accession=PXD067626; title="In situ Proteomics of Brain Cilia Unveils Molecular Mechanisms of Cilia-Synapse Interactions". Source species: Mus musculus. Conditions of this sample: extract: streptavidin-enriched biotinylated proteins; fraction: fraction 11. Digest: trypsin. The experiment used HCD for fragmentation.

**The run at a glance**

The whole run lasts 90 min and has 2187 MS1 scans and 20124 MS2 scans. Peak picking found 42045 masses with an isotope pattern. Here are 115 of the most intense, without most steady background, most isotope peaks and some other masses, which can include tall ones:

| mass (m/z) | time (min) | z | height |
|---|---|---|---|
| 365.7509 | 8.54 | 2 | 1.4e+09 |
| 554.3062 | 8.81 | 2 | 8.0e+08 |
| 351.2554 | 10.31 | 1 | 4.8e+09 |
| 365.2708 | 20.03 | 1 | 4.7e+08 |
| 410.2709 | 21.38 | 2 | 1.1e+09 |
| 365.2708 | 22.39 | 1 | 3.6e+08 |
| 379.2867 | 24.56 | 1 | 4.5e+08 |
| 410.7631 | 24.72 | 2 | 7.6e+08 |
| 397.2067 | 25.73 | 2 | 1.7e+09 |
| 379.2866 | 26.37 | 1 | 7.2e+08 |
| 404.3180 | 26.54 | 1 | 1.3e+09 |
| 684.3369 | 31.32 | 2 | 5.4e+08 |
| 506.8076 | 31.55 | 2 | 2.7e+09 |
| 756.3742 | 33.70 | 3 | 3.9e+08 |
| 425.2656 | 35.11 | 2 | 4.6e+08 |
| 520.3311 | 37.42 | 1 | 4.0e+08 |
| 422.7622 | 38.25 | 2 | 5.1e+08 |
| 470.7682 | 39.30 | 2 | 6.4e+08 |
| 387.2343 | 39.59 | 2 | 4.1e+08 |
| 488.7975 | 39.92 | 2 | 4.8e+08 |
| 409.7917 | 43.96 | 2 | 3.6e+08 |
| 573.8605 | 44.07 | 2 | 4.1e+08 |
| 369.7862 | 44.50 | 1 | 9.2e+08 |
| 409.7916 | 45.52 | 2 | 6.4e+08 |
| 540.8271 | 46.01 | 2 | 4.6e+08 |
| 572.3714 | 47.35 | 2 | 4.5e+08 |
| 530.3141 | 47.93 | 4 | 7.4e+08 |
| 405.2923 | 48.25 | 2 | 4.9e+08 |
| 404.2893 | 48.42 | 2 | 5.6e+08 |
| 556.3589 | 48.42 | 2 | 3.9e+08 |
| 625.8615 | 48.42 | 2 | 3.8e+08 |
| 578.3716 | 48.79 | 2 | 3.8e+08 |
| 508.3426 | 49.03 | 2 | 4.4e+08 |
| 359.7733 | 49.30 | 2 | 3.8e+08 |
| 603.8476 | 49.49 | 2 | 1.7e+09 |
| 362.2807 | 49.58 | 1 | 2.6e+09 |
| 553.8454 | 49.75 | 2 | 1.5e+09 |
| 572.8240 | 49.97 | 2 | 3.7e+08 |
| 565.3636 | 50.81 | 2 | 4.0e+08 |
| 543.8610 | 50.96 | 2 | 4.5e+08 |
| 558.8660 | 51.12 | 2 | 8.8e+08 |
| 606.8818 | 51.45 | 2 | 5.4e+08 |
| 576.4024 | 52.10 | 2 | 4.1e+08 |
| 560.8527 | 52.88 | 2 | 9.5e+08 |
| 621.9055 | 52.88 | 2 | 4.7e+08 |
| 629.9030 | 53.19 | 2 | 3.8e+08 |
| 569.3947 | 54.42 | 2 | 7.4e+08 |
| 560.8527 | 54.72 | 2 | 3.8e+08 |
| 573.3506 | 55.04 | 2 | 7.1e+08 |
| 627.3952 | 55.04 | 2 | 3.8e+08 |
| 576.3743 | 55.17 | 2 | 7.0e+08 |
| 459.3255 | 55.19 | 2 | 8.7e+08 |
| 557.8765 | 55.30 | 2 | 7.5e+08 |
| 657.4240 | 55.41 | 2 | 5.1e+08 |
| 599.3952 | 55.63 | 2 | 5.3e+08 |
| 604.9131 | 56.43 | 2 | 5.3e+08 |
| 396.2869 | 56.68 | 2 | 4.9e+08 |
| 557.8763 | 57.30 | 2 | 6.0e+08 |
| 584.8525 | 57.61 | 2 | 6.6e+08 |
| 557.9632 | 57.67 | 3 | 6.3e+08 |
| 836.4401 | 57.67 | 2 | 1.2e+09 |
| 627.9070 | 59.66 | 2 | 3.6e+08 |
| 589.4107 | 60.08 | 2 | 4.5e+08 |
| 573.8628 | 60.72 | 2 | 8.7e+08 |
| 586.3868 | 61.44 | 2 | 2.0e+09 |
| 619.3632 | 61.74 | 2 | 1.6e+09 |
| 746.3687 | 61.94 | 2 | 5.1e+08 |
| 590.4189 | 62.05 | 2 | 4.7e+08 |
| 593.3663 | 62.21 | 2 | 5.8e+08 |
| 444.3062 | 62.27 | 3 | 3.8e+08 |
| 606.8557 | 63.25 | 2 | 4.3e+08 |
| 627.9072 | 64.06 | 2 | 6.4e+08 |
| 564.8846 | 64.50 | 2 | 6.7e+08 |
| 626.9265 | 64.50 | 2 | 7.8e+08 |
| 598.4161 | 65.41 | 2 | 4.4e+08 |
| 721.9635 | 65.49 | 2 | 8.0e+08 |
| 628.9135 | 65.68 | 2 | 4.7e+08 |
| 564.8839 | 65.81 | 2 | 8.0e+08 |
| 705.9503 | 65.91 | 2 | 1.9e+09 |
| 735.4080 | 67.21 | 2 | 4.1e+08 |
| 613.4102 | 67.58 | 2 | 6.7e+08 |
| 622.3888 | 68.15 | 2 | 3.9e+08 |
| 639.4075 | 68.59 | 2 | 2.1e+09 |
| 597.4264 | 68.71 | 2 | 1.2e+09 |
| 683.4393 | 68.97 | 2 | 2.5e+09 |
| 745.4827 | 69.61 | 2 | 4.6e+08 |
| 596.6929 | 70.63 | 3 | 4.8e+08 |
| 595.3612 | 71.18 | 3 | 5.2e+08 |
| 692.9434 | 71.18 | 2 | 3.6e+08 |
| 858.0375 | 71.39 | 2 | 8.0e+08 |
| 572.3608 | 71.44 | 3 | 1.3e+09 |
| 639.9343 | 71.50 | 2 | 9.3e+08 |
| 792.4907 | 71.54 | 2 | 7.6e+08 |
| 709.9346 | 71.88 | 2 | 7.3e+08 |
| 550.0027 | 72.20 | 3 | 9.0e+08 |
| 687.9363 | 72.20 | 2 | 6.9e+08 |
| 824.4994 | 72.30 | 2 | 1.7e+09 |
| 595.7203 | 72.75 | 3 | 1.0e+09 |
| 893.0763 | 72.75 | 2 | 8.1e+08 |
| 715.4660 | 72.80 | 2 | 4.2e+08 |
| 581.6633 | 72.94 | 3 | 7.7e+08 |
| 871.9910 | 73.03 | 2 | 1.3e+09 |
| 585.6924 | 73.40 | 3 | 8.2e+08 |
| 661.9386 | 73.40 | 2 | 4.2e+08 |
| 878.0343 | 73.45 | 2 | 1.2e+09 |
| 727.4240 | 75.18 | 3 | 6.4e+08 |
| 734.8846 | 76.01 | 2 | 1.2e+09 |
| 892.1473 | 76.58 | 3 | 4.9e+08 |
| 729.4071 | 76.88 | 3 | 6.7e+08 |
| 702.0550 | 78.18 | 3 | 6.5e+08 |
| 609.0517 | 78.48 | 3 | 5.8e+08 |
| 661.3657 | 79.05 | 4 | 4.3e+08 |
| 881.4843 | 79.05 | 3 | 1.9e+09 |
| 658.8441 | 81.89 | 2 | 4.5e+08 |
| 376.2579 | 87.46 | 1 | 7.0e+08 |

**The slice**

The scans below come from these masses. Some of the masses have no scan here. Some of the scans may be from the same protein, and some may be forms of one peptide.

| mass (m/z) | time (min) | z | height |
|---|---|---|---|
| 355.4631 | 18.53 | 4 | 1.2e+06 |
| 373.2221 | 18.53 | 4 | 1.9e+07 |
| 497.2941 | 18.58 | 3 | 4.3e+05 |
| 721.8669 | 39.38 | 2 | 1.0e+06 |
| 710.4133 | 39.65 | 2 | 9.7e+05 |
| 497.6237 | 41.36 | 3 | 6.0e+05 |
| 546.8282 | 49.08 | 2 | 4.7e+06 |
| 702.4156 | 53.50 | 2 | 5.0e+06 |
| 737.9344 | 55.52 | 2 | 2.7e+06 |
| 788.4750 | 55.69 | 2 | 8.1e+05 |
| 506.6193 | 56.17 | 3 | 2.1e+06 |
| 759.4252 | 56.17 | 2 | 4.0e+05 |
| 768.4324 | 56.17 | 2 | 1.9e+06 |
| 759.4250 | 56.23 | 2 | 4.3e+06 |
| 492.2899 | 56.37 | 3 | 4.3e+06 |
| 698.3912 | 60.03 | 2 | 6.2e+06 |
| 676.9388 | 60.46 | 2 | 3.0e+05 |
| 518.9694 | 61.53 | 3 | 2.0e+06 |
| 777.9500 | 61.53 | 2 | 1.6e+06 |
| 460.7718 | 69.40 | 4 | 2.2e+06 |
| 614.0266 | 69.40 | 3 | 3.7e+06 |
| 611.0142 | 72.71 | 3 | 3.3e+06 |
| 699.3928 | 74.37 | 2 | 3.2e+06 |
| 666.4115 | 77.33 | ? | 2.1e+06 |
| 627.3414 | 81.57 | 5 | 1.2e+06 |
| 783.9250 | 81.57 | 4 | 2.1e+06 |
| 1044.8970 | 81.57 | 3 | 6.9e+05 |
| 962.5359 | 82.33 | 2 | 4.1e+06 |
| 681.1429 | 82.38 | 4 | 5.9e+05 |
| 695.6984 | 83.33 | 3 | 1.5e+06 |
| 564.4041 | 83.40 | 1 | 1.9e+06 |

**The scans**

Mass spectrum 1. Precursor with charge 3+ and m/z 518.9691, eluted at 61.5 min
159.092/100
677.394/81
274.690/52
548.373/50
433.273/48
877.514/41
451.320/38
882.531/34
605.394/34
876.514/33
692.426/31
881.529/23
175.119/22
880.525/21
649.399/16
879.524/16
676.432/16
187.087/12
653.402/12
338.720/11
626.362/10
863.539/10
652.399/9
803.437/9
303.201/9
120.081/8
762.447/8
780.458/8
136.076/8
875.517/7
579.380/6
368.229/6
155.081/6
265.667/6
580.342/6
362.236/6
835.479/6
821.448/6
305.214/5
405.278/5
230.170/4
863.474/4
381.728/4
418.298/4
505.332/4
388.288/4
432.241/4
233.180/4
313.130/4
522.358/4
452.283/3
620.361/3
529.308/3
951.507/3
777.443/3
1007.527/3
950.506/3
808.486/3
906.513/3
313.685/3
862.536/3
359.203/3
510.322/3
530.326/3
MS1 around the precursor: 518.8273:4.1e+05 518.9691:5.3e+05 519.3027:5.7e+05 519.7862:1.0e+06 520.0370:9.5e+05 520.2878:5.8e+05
Peptide call: [TMTpro]-GAPFWSGPK[TMTpro] (prob. 99%)
Peak labels:
451.320: y1
548.373: y2
274.690: y2++
605.394: y3
303.201: y3++
692.426: y4
362.236: b1
433.273: b2
530.326: b3
677.394: b4
863.474: b5
950.506: b6
1007.527: b7
405.278: a2
649.399: a4
835.479: a5
155.081: internal GP
120.081: immonium F
159.092: immonium W
305.214: tag ion
951.507: b6 13C

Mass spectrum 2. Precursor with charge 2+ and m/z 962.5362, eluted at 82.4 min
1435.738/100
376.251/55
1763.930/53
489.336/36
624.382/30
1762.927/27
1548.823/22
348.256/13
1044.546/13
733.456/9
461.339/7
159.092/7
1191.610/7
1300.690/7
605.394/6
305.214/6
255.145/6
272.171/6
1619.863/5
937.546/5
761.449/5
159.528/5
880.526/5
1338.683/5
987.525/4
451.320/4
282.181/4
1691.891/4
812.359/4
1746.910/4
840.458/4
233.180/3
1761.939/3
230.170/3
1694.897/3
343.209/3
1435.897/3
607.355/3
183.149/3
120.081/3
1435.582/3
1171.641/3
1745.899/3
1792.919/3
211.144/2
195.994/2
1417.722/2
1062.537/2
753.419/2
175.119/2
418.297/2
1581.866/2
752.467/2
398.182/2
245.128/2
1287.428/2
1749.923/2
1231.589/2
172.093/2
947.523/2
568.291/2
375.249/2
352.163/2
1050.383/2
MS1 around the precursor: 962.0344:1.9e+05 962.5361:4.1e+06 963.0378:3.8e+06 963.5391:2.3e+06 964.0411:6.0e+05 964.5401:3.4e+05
Peptide call: [TMTpro]-ALPFFGFSEPLAAPR (prob. 99%)
Peak labels:
175.119: y1
272.171: y2
343.209: y3
624.382: y6
753.419: y7
840.458: y8
987.525: y9
1044.546: y10
1191.610: y11
1338.683: y12
1435.738: y13
1548.823: y14
376.251: b1
489.336: b2
733.456: b4
880.526: b5
937.546: b6
1171.641: b8
1300.690: b9
1581.866: b12
255.145: y2-NH3
607.355: y6-NH3
1417.722: y13-H2O
348.256: a1
461.339: a2
183.149: internal LP-CO
211.144: internal LP
245.128: internal PF
282.181: internal PLA
352.163: internal FFG
120.081: immonium F
305.214: tag ion

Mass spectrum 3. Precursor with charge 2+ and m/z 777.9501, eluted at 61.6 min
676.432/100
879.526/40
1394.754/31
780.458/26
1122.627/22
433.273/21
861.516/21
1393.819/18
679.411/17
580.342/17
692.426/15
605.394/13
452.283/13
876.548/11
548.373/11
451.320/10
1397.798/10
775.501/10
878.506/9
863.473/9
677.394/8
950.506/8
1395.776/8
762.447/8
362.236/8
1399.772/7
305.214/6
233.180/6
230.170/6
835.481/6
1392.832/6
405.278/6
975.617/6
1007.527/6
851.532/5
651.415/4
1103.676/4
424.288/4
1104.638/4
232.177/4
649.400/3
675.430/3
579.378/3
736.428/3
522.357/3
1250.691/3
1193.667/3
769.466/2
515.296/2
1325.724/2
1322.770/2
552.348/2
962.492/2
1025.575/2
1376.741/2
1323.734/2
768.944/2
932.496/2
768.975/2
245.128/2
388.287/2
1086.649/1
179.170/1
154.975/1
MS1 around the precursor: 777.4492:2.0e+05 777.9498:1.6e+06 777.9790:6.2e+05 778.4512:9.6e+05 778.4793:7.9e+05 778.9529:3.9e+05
The same neutral mass as scan 1, at another charge and at about the same time. The peaks in common include that scan's b4, b5, b6, b7, y1, y2, y3 and y4.
Peptide call: [TMTpro]-GAPFWSGPK[TMTpro] (prob. 99%)
Peak labels:
451.320: y1
548.373: y2
605.394: y3
692.426: y4
878.506: y5
1025.575: y6
1122.627: y7
1193.667: y8
362.236: b1
433.273: b2
677.394: b4
863.473: b5
950.506: b6
1007.527: b7
932.496: b6-H2O
405.278: a2
649.400: a4
835.481: a5
768.944: precursor-H2O++
305.214: tag ion

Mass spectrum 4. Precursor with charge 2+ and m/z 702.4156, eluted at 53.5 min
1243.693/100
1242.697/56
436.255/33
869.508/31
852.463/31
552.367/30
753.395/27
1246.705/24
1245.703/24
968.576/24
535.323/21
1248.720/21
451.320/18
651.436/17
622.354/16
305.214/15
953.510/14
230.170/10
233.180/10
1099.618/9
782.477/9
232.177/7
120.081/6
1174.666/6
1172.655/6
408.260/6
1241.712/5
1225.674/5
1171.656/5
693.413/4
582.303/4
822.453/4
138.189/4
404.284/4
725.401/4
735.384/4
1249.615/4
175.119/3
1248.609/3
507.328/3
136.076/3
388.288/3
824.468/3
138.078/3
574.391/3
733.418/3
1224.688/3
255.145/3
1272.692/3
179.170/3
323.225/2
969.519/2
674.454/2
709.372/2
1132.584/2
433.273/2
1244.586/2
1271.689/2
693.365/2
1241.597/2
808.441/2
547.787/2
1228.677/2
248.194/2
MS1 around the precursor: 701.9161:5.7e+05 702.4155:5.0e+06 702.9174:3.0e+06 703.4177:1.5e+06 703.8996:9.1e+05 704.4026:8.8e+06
Peptide call: [TMTpro]-MVSMVTK[TMTpro] (prob. 99%)
Peak labels:
451.320: y1
552.367: y2
651.436: y3
782.477: y4
869.508: y5
968.576: y6
436.255: b1
535.323: b2
622.354: b3
753.395: b4
852.463: b5
953.510: b6
735.384: b4-H2O
408.260: a1
507.328: a2
725.401: a4
824.468: a5
693.413: precursor-H2O++
305.214: tag ion

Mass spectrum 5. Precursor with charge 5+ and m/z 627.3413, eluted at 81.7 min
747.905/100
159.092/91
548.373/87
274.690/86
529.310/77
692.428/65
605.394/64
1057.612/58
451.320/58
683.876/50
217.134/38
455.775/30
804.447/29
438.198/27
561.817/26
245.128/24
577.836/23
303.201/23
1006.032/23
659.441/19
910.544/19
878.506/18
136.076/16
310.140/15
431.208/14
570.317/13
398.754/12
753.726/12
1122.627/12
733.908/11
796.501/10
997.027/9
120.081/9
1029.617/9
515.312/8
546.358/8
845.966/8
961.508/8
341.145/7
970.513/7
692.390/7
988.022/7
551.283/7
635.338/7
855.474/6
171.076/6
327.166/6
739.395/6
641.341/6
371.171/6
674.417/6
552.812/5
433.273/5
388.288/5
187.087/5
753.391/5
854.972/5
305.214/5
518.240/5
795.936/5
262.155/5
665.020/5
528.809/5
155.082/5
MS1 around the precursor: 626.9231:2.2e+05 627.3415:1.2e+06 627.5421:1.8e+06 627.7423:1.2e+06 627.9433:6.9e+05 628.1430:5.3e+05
Relative to scan 3, this peptide measures about 1577.78 Da heavier. Recurring here: scan 3's y1, y2, y3, y4, y5 and y7.
Peptide call: [TMTpro]-QLLHNFPPDQLTSSGAPFWSGPK[TMTpro] (prob. 99%)
Peak labels:
451.320: y1
548.373: y2
274.690: y2++
605.394: y3
303.201: y3++
692.428: y4
878.506: y5
1122.627: y7
561.817: y7++
433.273: b1
546.358: b2
659.441: b3
796.501: b4
398.754: b4++
910.544: b5
455.775: b5++
1057.612: b6
529.310: b6++
577.836: b7++
683.876: b9++
747.905: b10++
804.447: b11++
854.972: b12++
970.513: b15++
1006.032: b16++
674.417: y4-H2O
552.812: y7-H2O++
739.395: b10-NH3++
795.936: b11-NH3++
845.966: b12-H2O++
961.508: b15-H2O++
997.027: b16-H2O++
1029.617: a6
155.082: internal GP
217.134: internal FP-CO
245.128: internal FP
310.140: internal PPD
341.145: internal PDQ
431.208: internal PFW
438.198: internal PPDQ
518.240: internal PFWS
551.283: internal PPDQL
120.081: immonium F
159.092: immonium W
305.214: tag ion
855.474: b12++ 13C

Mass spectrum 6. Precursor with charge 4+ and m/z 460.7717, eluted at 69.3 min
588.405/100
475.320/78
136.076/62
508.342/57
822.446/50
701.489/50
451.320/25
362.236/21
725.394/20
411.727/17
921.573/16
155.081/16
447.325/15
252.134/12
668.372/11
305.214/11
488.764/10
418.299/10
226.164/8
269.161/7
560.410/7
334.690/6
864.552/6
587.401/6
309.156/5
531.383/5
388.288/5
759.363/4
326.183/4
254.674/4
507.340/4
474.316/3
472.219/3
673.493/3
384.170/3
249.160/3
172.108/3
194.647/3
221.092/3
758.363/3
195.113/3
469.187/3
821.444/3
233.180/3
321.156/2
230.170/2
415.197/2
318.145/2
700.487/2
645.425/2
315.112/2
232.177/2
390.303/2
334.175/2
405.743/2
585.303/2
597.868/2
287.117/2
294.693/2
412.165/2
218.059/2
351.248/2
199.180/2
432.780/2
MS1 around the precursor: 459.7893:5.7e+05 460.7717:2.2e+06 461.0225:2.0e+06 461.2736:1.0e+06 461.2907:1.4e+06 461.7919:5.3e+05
Peptide call: [TMTpro]-GILLYGPPGC[Carbamidomethyl]GK[TMTpro] (prob. 99%)
Peak labels:
451.320: y1
226.164: y1++
508.342: y2
254.674: y2++
668.372: y3
334.690: y3++
725.394: y4
822.446: y5
411.727: y5++
488.764: y7++
362.236: b1
475.320: b2
588.405: b3
701.489: b4
864.552: b5
921.573: b6
447.325: a2
560.410: a3
673.493: a4
155.081: internal GP
195.113: internal PP
218.059: internal GC[Carbamidomethyl]
221.092: internal YG
252.134: internal GPP
309.156: internal GPPG
315.112: internal PGC[Carbamidomethyl]
318.145: internal YGP
334.175: internal LYG
412.165: internal PPGC[Carbamidomethyl]
415.197: internal YGPP
469.187: internal PPGC[Carbamidomethyl]G
136.076: immonium Y
305.214: tag ion

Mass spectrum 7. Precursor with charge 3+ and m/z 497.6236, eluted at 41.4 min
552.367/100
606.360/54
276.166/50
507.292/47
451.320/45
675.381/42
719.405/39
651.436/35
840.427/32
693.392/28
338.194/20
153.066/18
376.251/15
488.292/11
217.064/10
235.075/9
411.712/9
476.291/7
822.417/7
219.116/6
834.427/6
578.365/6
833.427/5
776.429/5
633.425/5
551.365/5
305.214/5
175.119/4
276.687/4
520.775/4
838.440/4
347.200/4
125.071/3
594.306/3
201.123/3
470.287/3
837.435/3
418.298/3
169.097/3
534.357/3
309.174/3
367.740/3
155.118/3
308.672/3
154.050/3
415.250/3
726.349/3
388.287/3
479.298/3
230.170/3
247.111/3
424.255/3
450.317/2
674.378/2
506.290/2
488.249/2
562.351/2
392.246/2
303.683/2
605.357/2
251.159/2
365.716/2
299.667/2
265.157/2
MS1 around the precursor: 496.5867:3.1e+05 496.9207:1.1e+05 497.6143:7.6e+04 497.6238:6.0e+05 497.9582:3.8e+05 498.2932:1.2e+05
Against scan 4, the neutral mass is about 87.03 Da heavier. Shared peaks include scan 4's y1, y2 and y3. Moved by the same mass: scan 4's b4 to 840.427 (b5 here).
Peptide call: [TMTpro]-AMVSM[Oxidation]VTK[TMTpro] (prob. 99%)
Peak labels:
451.320: y1
552.367: y2
276.687: y2++
651.436: y3
376.251: b1
507.292: b2
606.360: b3
693.392: b4
840.427: b5
534.357: y2-H2O
633.425: y3-H2O
675.381: b4-H2O
776.429: b5-CH4SO
822.417: b5-H2O
479.298: a2
578.365: a3
476.291: precursor-CH4SO+++
201.123: internal VT
217.064: internal SM[Oxidation]-H2O
219.116: internal M[Oxidation]V-CO
235.075: internal SM[Oxidation]
247.111: internal M[Oxidation]V
305.214: tag ion

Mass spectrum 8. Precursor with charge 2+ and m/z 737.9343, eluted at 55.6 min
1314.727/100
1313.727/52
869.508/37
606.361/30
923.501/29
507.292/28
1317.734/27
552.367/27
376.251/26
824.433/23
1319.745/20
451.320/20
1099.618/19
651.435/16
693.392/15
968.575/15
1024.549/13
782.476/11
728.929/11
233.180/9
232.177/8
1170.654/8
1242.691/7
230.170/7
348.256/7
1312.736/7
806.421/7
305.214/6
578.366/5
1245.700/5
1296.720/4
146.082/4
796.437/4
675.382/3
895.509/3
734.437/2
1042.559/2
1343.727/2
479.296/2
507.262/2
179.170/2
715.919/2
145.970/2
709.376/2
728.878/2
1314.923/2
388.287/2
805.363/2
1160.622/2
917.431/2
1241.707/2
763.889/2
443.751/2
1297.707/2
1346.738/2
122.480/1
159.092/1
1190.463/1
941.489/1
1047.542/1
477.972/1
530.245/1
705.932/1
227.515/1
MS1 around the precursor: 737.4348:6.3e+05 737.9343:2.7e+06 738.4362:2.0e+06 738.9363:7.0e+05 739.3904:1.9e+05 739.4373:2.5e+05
Against scan 7, this peptide measures about 15.99 Da lighter. The peaks in common include scan 7's b1, b2, b3, b4, y1, y2 and y3. Moved by the same mass: scan 7's b5 to 824.433.
Peptide call: [TMTpro]-AMVSMVTK[TMTpro] (prob. 99%)
Peak labels:
451.320: y1
552.367: y2
651.435: y3
782.476: y4
869.508: y5
968.575: y6
1099.618: y7
376.251: b1
507.292: b2
606.361: b3
693.392: b4
824.433: b5
923.501: b6
1024.549: b7
675.382: b4-H2O
806.421: b5-H2O
348.256: a1
479.296: a2
578.366: a3
796.437: a5
895.509: a6
728.929: precursor-H2O++
305.214: tag ion

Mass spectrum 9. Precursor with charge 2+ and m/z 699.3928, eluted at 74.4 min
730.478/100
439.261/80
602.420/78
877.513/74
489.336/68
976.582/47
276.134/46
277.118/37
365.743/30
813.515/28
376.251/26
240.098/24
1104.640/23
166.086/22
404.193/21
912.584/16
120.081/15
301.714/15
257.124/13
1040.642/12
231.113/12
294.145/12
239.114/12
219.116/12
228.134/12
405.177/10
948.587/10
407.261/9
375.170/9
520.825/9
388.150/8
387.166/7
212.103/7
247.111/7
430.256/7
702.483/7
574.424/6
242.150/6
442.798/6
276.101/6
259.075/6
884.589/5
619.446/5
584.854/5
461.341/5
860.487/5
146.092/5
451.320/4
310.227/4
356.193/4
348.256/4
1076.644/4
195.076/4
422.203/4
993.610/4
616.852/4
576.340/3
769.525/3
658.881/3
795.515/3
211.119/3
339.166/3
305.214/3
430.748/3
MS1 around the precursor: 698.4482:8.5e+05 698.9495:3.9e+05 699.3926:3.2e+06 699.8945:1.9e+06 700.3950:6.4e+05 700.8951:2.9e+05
Peptide call: [TMTpro]-ALLQM[Oxidation]VQQF (prob. 99%)
Peak labels:
166.086: y1
294.145: y2
422.203: y3
376.251: b1
489.336: b2
602.420: b3
730.478: b4
877.513: b5
976.582: b6
1104.640: b7
276.134: y2-H2O
277.118: y2-NH3
404.193: y3-H2O
405.177: y3-NH3
813.515: b5-CH4SO
860.487: b5-NH3
912.584: b6-CH4SO
1040.642: b7-CH4SO
348.256: a1
461.341: a2
574.424: a3
702.483: a4
948.587: a6
1076.644: a7
219.116: internal M[Oxidation]V-CO
228.134: internal VQ
242.150: internal LQ
247.111: internal M[Oxidation]V
257.124: internal QQ
276.101: internal QM[Oxidation]
356.193: internal VQQ
375.170: internal QM[Oxidation]V
120.081: immonium F
305.214: tag ion

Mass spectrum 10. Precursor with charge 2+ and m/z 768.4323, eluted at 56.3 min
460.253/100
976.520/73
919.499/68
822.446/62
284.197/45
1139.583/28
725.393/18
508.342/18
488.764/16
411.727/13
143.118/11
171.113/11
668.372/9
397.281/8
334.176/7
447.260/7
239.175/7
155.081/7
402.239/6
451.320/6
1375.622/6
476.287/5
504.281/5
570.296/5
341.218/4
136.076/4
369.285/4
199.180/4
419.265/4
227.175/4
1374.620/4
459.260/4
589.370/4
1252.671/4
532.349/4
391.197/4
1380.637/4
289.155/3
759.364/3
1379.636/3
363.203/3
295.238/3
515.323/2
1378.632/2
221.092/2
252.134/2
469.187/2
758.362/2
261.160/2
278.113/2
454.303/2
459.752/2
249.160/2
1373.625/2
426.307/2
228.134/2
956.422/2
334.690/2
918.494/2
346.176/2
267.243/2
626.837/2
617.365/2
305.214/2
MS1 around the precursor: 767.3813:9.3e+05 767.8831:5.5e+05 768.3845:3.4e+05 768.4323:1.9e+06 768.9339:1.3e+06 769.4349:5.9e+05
Relative to scan 6, this peptide measures about 304.21 Da lighter. Recurring here: that scan's y1, y2, y3, y4, y5 and y7++. Moved by the same mass: that scan's b2 to 171.113, b3 to 284.197, b4 to 397.281, b6 to 617.365.
Peptide call: GILLYGPPGC[Carbamidomethyl]GK[TMTpro] (prob. 99%)
Peak labels:
451.320: y1
508.342: y2
668.372: y3
725.393: y4
822.446: y5
919.499: y6
460.253: y6++
976.520: y7
488.764: y7++
1139.583: y8
570.296: y8++
1252.671: y9
626.837: y9++
171.113: b2
284.197: b3
397.281: b4
617.365: b6
143.118: a2
369.285: a4
589.370: a6
155.081: internal GP
199.180: internal IL-CO
221.092: internal YG
227.175: internal IL
252.134: internal GPP
334.176: internal LYG
447.260: internal LLYG
469.187: internal PPGC[Carbamidomethyl]G
136.076: immonium Y
305.214: tag ion

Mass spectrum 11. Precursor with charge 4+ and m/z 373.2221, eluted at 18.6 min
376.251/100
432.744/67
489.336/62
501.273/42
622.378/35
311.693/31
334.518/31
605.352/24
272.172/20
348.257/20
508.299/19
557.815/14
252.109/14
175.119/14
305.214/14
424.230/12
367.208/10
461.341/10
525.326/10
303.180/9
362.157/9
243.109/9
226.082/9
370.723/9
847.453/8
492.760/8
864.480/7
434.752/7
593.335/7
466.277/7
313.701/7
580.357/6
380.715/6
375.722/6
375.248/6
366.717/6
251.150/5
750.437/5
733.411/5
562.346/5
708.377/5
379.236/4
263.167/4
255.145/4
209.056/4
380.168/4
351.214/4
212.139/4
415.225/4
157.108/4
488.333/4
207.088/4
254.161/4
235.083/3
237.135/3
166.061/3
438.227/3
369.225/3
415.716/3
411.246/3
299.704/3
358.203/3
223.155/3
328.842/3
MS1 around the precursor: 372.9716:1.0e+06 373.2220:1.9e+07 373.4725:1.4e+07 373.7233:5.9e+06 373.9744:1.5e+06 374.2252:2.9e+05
Peptide call: [TMTpro]-ALHNQPPRPR (prob. 99%)
Peak labels:
175.119: y1
272.172: y2
525.326: y4
263.167: y4++
622.378: y5
311.693: y5++
750.437: y6
375.722: y6++
864.480: y7
432.744: y7++
501.273: y8++
334.518: y8+++
557.815: y9++
376.251: b1
489.336: b2
313.701: b3++
370.723: b4++
434.752: b5++
157.108: y1-H2O
254.161: y2-H2O
255.145: y2-NH3
411.246: y3-NH3
508.299: y4-NH3
605.352: y5-NH3
303.180: y5-NH3++
733.411: y6-NH3
367.208: y6-NH3++
847.453: y7-NH3
424.230: y7-NH3++
492.760: y8-NH3++
348.257: a1
461.341: a2
223.155: internal LH-CO
243.109: internal NQ
251.150: internal LH
252.109: internal HN
351.214: internal PPR
380.168: internal HNQ
305.214: tag ion

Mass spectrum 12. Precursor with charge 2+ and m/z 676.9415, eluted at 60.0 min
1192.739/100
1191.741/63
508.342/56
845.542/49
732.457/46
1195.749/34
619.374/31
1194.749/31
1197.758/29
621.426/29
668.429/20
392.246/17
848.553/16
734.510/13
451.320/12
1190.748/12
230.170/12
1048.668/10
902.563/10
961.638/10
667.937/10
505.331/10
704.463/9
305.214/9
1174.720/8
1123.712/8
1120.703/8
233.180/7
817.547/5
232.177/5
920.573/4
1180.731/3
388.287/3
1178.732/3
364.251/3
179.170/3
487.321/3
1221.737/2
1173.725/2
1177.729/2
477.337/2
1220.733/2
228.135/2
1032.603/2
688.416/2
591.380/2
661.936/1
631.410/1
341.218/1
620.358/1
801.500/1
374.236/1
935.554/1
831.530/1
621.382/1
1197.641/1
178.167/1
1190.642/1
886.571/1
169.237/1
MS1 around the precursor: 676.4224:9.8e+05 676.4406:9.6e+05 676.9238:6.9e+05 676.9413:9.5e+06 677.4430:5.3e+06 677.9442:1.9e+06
Peptide call: [TMTpro]-SLNLIGK[TMTpro] (prob. 99%)
Peak labels:
451.320: y1
508.342: y2
621.426: y3
734.510: y4
848.553: y5
961.638: y6
392.246: b1
505.331: b2
619.374: b3
732.457: b4
845.542: b5
902.563: b6
831.530: y5-NH3
487.321: b2-H2O
364.251: a1
477.337: a2
591.380: a3
704.463: a4
817.547: a5
667.937: precursor-H2O++
668.429: precursor-NH3++
228.135: internal LN
341.218: internal LNL
305.214: tag ion

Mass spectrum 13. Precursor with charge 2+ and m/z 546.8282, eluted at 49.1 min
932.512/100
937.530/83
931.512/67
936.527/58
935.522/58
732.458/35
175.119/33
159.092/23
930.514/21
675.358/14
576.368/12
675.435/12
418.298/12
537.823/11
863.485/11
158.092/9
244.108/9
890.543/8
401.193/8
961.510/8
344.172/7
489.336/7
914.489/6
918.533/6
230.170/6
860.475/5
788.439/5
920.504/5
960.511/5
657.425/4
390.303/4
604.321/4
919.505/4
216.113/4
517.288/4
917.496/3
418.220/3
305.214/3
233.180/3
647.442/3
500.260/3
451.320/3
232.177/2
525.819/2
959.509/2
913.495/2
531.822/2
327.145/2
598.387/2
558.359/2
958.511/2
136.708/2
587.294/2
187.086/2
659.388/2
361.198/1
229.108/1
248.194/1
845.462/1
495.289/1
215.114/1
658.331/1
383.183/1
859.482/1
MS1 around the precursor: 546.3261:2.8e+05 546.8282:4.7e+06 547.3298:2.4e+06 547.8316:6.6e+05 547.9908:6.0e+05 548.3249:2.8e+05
Peptide call: [TMTpro]-LASVGWR (prob. 99%)
Peak labels:
175.119: y1
361.198: y2
418.220: y3
517.288: y4
604.321: y5
675.358: y6
418.298: b1
489.336: b2
576.368: b3
675.435: b4
732.458: b5
918.533: b6
158.092: y1-NH3
344.172: y2-NH3
401.193: y3-NH3
500.260: y4-NH3
587.294: y5-NH3
658.331: y6-NH3
558.359: b3-H2O
657.425: b4-H2O
390.303: a1
647.442: a4
890.543: a6
537.823: precursor-H2O++
159.092: immonium W
305.214: tag ion

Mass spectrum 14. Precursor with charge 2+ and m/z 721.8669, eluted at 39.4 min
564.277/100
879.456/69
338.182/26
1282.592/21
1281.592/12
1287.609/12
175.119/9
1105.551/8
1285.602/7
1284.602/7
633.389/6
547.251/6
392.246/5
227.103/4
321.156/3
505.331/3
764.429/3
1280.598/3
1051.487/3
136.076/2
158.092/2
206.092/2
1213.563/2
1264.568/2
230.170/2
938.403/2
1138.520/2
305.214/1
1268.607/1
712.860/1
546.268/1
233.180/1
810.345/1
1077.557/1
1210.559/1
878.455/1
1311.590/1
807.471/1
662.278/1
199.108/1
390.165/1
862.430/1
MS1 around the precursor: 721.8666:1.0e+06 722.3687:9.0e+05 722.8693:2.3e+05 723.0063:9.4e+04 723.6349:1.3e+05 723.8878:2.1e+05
Peptide call: [TMTpro]-SLQMDPEYR (prob. 99%)
Peak labels:
175.119: y1
338.182: y2
564.277: y4
810.345: y6
938.403: y7
1051.487: y8
392.246: b1
505.331: b2
633.389: b3
764.429: b4
879.456: b5
1105.551: b7
1268.607: b8
158.092: y1-NH3
321.156: y2-NH3
546.268: y4-H2O
547.251: y4-NH3
662.278: y5-NH3
862.430: b5-NH3
1077.557: a7
712.860: precursor-H2O++
199.108: internal PE-CO
227.103: internal PE
390.165: internal PEY
136.076: immonium Y
305.214: tag ion

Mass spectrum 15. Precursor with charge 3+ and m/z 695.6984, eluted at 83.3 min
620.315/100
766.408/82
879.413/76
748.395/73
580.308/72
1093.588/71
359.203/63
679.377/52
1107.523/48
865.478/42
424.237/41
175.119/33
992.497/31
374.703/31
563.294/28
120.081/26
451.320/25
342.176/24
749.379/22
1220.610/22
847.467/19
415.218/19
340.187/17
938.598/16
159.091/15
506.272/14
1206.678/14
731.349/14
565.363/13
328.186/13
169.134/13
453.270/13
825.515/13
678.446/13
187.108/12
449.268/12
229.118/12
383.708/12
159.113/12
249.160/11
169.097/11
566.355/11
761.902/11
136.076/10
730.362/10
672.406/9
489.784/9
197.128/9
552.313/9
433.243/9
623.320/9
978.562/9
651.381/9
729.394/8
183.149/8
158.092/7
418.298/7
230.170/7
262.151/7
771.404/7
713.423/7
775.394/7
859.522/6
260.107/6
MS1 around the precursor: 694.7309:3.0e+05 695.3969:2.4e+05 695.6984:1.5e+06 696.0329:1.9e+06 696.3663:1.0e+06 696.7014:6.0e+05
Peptide call: [TMTpro]-SGMVSVLDLMQGGFPSR (prob. 99%)
Peak labels:
175.119: y1
262.151: y2
359.203: y3
506.272: y4
563.294: y5
620.315: y6
879.413: y8
992.497: y9
1107.523: y10
1220.610: y11
449.268: b2
580.308: b3
679.377: b4
766.408: b5
865.478: b6
978.562: b7
1093.588: b8
1206.678: b9
158.092: y1-NH3
342.176: y3-NH3
730.362: y7-H2O
731.349: y7-NH3
748.395: b5-H2O
847.467: b6-H2O
552.313: a3
651.381: a4
159.113: internal VS-CO
169.097: internal VS-H2O
187.108: internal VS
229.118: internal LD
260.107: internal MQ
328.186: internal VLD
415.218: internal SVLD
120.081: immonium F

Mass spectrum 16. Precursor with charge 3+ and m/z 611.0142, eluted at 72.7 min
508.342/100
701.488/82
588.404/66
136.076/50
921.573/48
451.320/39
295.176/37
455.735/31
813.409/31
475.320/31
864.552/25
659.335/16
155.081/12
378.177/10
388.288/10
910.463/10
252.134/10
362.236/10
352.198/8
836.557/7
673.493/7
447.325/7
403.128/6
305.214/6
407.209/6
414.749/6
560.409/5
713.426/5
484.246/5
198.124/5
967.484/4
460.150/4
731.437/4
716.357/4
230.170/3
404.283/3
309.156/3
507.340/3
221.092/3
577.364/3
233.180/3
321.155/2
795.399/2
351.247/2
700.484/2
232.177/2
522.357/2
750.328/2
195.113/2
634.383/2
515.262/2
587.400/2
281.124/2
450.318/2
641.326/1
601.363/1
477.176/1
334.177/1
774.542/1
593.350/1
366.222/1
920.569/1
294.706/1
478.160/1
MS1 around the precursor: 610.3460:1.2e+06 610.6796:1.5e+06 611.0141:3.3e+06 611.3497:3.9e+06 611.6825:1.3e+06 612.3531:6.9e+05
Relative to scan 6, this peptide measures about 9.04 Da lighter. Recurring here: scan 6's b1, b2, b3, b4, b5, b6, y1 and y2. Shifted by that mass, divided by the ion's charge: scan 6's y3 to 659.335, y4 to 716.357, y5 to 813.409, y5++ to 407.209, y7++ to 484.246.
Peptide call: [TMTpro]-GILLYGPPGC[Trioxidation]GK[TMTpro] (prob. 90%)
Peak labels:
451.320: y1
508.342: y2
659.335: y3
716.357: y4
813.409: y5
407.209: y5++
910.463: y6
455.735: y6++
967.484: y7
484.246: y7++
362.236: b1
475.320: b2
588.404: b3
701.488: b4
864.552: b5
921.573: b6
641.326: y3-H2O
447.325: a2
560.409: a3
673.493: a4
836.557: a5
155.081: internal GP
195.113: internal PP
221.092: internal YG
252.134: internal GPP
309.156: internal GPPG
334.177: internal LYG
403.128: internal PPGC[Trioxidation]
460.150: internal PPGC[Trioxidation]G
136.076: immonium Y
305.214: tag ion

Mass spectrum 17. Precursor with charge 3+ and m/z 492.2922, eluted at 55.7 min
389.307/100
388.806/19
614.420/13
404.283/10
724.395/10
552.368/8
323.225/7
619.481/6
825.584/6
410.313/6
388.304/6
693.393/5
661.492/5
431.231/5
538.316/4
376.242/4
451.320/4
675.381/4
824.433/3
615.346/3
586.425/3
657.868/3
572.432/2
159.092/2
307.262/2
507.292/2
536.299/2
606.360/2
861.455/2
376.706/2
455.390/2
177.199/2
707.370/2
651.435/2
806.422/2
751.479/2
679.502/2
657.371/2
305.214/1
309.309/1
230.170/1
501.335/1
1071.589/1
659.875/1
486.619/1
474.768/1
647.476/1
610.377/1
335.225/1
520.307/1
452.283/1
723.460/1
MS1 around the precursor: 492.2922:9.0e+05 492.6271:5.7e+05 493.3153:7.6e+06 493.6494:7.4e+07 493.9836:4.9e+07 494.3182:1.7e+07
Same neutral mass as scan 8, in a different charge state and at about the same time. Shared peaks include that scan's b2, b3, b4, b5, y1, y2 and y3.
Peptide call: [TMTpro]-AMVSMVTK[TMTpro] (prob. 90%)
Peak labels:
451.320: y1
552.368: y2
651.435: y3
507.292: b2
606.360: b3
693.393: b4
824.433: b5
675.381: b4-H2O
806.422: b5-H2O
486.619: precursor-NH3+++
305.214: tag ion

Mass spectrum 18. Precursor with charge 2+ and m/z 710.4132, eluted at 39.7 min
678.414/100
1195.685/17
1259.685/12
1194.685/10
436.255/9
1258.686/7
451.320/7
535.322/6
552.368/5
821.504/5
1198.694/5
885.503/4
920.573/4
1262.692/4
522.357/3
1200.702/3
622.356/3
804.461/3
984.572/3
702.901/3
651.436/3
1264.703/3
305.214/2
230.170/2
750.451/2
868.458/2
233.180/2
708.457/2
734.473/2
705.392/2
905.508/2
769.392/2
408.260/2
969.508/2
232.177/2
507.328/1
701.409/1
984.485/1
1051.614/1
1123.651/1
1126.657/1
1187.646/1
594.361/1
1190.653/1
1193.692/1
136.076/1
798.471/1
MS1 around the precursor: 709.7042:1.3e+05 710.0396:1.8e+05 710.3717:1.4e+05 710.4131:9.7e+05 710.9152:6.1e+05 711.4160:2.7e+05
Compared with scan 4, this peptide measures about 16.00 Da heavier. Recurring here: scan 4's b1, b2, b3, y1, y2 and y3. Moved by the same mass: scan 4's b4 to 769.392, b5 to 868.458, b6 to 969.508, y4 to 798.471, y5 to 885.503.
Peptide call: [TMTpro]-MVSM[Oxidation]VTK[TMTpro] (prob. 99%)
Peak labels:
451.320: y1
552.368: y2
651.436: y3
798.471: y4
885.503: y5
984.572: y6
436.255: b1
535.322: b2
622.356: b3
769.392: b4
868.458: b5
969.508: b6
734.473: y4-CH4SO
821.504: y5-CH4SO
920.573: y6-CH4SO
705.392: b4-CH4SO
804.461: b5-CH4SO
905.508: b6-CH4SO
408.260: a1
507.328: a2
594.361: a3
678.414: precursor-CH4SO++
701.409: precursor-H2O++
305.214: tag ion

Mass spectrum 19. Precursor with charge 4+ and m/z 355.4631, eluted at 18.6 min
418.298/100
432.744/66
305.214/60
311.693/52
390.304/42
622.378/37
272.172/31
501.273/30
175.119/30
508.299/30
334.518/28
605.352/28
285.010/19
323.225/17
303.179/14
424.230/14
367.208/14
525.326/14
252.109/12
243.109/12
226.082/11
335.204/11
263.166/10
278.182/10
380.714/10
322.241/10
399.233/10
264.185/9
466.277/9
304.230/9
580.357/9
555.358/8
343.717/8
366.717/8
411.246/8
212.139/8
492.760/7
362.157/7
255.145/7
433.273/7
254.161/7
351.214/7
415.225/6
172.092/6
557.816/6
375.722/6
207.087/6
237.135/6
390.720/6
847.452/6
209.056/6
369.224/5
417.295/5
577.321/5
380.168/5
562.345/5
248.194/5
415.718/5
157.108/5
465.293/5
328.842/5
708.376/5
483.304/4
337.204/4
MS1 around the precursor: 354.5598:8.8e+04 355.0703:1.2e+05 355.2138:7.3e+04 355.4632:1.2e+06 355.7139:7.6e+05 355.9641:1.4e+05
Against scan 11, the neutral mass is about 71.04 Da lighter. The two peak together, so the shorter may have broken off the longer in the ion source. The peaks in common include that scan's y4, y4++, y5, y5++, y6++, y7++, y8++ and y8+++. Shifted by that mass, divided by the ion's charge: scan 11's b2 to 418.298 (b1 here), b3++ to 278.182 (b2++ here), b4++ to 335.204 (b3++ here), b5++ to 399.233 (b4++ here).
Peptide call: [TMTpro]-LHNQPPRPR (prob. 99%)
Peak labels:
175.119: y1
272.172: y2
525.326: y4
263.166: y4++
622.378: y5
311.693: y5++
375.722: y6++
432.744: y7++
501.273: y8++
334.518: y8+++
418.298: b1
555.358: b2
278.182: b2++
335.204: b3++
399.233: b4++
157.108: y1-H2O
254.161: y2-H2O
255.145: y2-NH3
411.246: y3-NH3
508.299: y4-NH3
605.352: y5-NH3
303.179: y5-NH3++
367.208: y6-NH3++
847.452: y7-NH3
424.230: y7-NH3++
492.760: y8-NH3++
390.720: b4-NH3++
390.304: a1
243.109: internal NQ
252.109: internal HN
351.214: internal PPR
380.168: internal HNQ
305.214: tag ion

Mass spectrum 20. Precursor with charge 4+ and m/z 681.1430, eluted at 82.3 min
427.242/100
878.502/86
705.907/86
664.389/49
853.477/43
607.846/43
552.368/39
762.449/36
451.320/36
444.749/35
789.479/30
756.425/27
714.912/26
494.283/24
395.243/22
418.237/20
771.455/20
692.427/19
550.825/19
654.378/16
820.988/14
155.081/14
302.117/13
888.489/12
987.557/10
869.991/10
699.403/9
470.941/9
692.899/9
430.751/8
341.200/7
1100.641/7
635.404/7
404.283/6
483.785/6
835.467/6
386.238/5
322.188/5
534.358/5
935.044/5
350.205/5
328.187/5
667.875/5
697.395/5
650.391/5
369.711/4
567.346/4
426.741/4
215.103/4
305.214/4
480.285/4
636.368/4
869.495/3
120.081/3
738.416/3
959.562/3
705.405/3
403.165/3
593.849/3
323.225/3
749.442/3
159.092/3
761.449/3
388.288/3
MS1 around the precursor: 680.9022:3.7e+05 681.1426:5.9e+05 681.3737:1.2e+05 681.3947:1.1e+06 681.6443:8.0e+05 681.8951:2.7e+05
Peptide call: [TMTpro]-VYSPHVLNLTLVDLPGM[Oxidation]TK[TMTpro] (prob. 99%)
Peak labels:
451.320: y1
552.368: y2
699.403: y3
350.205: y3++
756.425: y4
853.477: y5
427.242: y5++
483.785: y6++
404.283: b1
567.346: b2
654.378: b3
888.489: b5
444.749: b5++
987.557: b6
494.283: b6++
1100.641: b7
550.825: b7++
607.846: b8++
664.389: b9++
714.912: b10++
771.455: b11++
820.988: b12++
878.502: b13++
935.044: b14++
534.358: y2-H2O
635.404: y3-CH4SO
341.200: y3-H2O++
692.427: y4-CH4SO
738.416: y4-H2O
369.711: y4-H2O++
789.479: y5-CH4SO
835.467: y5-H2O
395.243: y5-CH4SO++
418.237: y5-H2O++
636.368: b3-H2O
705.907: b10-H2O++
762.449: b11-H2O++
869.495: b13-H2O++
869.991: b13-NH3++
959.562: a6
155.081: internal PG
215.103: internal VD
302.117: internal PGM[Oxidation]
328.187: internal LVD
403.165: internal PGM[Oxidation]T
305.214: tag ion

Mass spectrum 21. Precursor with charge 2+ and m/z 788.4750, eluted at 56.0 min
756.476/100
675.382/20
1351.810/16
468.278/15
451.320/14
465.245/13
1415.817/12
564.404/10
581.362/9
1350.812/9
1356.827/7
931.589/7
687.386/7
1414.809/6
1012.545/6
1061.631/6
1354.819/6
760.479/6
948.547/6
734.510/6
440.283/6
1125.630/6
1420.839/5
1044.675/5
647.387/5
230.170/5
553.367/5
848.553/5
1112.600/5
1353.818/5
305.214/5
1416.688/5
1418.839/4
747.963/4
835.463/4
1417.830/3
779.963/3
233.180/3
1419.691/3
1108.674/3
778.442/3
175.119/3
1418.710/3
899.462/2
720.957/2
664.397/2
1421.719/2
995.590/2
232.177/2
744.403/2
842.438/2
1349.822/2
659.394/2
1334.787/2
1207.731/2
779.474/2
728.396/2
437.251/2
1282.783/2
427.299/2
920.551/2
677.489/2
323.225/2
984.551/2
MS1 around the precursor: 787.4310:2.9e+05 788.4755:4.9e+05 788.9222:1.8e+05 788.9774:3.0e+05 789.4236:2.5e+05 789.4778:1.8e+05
Peptide call: [TMTpro]-YIM[Oxidation]NGIIK[TMTpro] (prob. 99%)
Peak labels:
451.320: y1
564.404: y2
677.489: y3
734.510: y4
848.553: y5
995.590: y6
1108.674: y7
468.278: b1
581.362: b2
728.396: b3
842.438: b4
899.462: b5
1012.545: b6
1125.630: b7
931.589: y6-CH4SO
1044.675: y7-CH4SO
664.397: b3-CH4SO
778.442: b4-CH4SO
835.463: b5-CH4SO
948.547: b6-CH4SO
1061.631: b7-CH4SO
440.283: a1
553.367: a2
984.551: a6
756.476: precursor-CH4SO++
779.474: precursor-H2O++
779.963: precursor-NH3++
305.214: tag ion

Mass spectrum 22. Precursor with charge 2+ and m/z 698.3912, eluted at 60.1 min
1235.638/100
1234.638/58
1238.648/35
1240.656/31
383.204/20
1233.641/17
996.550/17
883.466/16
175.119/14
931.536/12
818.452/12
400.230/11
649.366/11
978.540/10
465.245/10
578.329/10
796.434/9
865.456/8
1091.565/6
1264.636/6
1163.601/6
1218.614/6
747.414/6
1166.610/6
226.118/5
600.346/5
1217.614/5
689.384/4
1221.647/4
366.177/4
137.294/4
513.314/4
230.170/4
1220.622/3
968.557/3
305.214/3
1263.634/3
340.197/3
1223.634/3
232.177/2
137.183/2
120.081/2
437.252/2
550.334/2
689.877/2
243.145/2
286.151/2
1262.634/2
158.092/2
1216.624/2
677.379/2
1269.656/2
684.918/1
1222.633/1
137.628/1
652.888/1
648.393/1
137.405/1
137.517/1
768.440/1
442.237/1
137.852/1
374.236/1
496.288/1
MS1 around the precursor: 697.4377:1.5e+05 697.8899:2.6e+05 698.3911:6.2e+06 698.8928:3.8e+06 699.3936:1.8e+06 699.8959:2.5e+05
Peptide call: [TMTpro]-C[Carbamidomethyl]IAFSLPQR (prob. 99%)
Peak labels:
175.119: y1
400.230: y3
513.314: y4
600.346: y5
747.414: y6
818.452: y7
931.536: y8
465.245: b1
578.329: b2
649.366: b3
796.434: b4
883.466: b5
996.550: b6
158.092: y1-NH3
286.151: y2-NH3
383.204: y3-NH3
496.288: y4-NH3
865.456: b5-H2O
978.540: b6-H2O
437.252: a1
550.334: a2
768.440: a4
968.557: a6
689.384: precursor-H2O++
689.877: precursor-NH3++
120.081: immonium F
305.214: tag ion

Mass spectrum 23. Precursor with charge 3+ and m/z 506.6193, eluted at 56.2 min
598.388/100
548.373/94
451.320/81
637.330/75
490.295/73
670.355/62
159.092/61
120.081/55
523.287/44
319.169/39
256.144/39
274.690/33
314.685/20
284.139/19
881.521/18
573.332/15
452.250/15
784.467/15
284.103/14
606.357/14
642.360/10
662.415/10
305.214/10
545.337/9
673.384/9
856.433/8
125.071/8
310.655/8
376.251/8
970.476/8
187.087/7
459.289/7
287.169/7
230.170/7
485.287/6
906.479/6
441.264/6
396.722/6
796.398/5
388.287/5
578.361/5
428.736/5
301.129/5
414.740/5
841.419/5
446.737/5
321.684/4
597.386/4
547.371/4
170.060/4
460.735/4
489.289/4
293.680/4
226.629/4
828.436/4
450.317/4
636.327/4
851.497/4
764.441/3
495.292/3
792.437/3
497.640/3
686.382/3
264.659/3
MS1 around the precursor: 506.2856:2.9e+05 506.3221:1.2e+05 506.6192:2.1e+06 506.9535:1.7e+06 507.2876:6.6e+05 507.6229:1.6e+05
Peptide call: [TMTpro]-M[Oxidation]AFWNPK[TMTpro] (prob. 99%)
Peak labels:
451.320: y1
548.373: y2
274.690: y2++
662.415: y3
452.250: b1
523.287: b2
670.355: b3
856.433: b4
970.476: b5
459.289: b2-CH4SO
606.357: b3-CH4SO
792.437: b4-CH4SO
906.479: b5-CH4SO
495.292: a2
642.360: a3
828.436: a4
485.287: precursor-CH4SO+++
301.129: internal WN
120.081: immonium F
159.092: immonium W
305.214: tag ion

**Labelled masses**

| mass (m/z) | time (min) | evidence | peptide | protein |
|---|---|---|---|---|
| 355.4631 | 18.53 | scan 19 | [TMTpro]-LHNQPPRPR | Uba1 |
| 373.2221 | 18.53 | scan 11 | [TMTpro]-ALHNQPPRPR | Uba1 |
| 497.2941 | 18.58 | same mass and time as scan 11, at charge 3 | [TMTpro]-ALHNQPPRPR | Uba1 |
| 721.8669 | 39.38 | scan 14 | [TMTpro]-SLQMDPEYR | Nsf |
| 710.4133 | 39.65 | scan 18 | [TMTpro]-MVSM[Oxidation]VTK[TMTpro] | Uba1 |
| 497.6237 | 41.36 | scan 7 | [TMTpro]-AMVSM[Oxidation]VTK[TMTpro] | Uba1 |
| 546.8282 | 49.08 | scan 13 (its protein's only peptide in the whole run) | [TMTpro]-LASVGWR | Commd4 (rests on one peptide) |
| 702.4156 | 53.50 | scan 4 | [TMTpro]-MVSMVTK[TMTpro] | Uba1 |
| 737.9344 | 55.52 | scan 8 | [TMTpro]-AMVSMVTK[TMTpro] | Uba1 |
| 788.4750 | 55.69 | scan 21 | [TMTpro]-YIM[Oxidation]NGIIK[TMTpro] | Nsf |
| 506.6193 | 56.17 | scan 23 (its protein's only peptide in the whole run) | [TMTpro]-M[Oxidation]AFWNPK[TMTpro] | Gstm2 (rests on one peptide) |
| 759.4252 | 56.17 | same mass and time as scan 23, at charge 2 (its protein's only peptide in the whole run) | [TMTpro]-M[Oxidation]AFWNPK[TMTpro] | Gstm2 (rests on one peptide) |
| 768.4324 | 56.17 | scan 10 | GILLYGPPGC[Carbamidomethyl]GK[TMTpro] | Nsf |
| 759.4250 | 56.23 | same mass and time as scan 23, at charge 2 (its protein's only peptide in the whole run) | [TMTpro]-M[Oxidation]AFWNPK[TMTpro] | Gstm2 (rests on one peptide) |
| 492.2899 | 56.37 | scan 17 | [TMTpro]-AMVSMVTK[TMTpro] | Uba1 |
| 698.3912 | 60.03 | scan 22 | [TMTpro]-C[Carbamidomethyl]IAFSLPQR | Nsf |
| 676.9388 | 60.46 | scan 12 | [TMTpro]-SLNLIGK[TMTpro] | Nsf (or a close relative) |
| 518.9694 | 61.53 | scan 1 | [TMTpro]-GAPFWSGPK[TMTpro] | Uba1 |
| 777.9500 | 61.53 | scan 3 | [TMTpro]-GAPFWSGPK[TMTpro] | Uba1 |
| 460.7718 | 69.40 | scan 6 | [TMTpro]-GILLYGPPGC[Carbamidomethyl]GK[TMTpro] | Nsf |
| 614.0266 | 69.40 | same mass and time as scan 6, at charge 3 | [TMTpro]-GILLYGPPGC[Carbamidomethyl]GK[TMTpro] | Nsf |
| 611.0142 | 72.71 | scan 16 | [TMTpro]-GILLYGPPGC[Trioxidation]GK[TMTpro] | Nsf |
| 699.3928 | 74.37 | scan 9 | [TMTpro]-ALLQM[Oxidation]VQQF | Dnm1 (or a close relative) |
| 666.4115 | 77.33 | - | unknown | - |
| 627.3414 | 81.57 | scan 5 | [TMTpro]-QLLHNFPPDQLTSSGAPFWSGPK[TMTpro] | Uba1 |
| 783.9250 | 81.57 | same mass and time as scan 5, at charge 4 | [TMTpro]-QLLHNFPPDQLTSSGAPFWSGPK[TMTpro] | Uba1 |
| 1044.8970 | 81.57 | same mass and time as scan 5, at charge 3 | [TMTpro]-QLLHNFPPDQLTSSGAPFWSGPK[TMTpro] | Uba1 |
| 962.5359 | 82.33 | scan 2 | [TMTpro]-ALPFFGFSEPLAAPR | Uba1 |
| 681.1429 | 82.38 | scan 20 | [TMTpro]-VYSPHVLNLTLVDLPGM[Oxidation]TK[TMTpro] | Dnm1 |
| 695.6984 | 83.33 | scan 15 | [TMTpro]-SGMVSVLDLMQGGFPSR | Myo6 |
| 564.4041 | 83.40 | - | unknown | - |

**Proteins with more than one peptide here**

- Scans 1, 2, 3, 4, 5, 7, 8, 11, 17, 18 and 19: 7 peptides of Ubiquitin-like modifier-activating enzyme 1 (Uba1, Q02053). These scans cover residues 219-226, 341-350, 724-746 and 930-944 of its 1058 residues.
- Scans 6, 10, 12, 14, 16, 21 and 22: 5 peptides of Vesicle-fusing ATPase (Nsf, P46460). These scans cover residues 59-67, 192-198, 255-266, 502-509 and 717-725 of its 744 residues. 1 of the peptides could also come from a close relative.
- Scans 9 and 20: 2 peptides of Dynamin-1 (Dnm1, P39053). These scans cover residues 124-142 and 328-336 of its 867 residues. 1 of the peptides could also come from a close relative.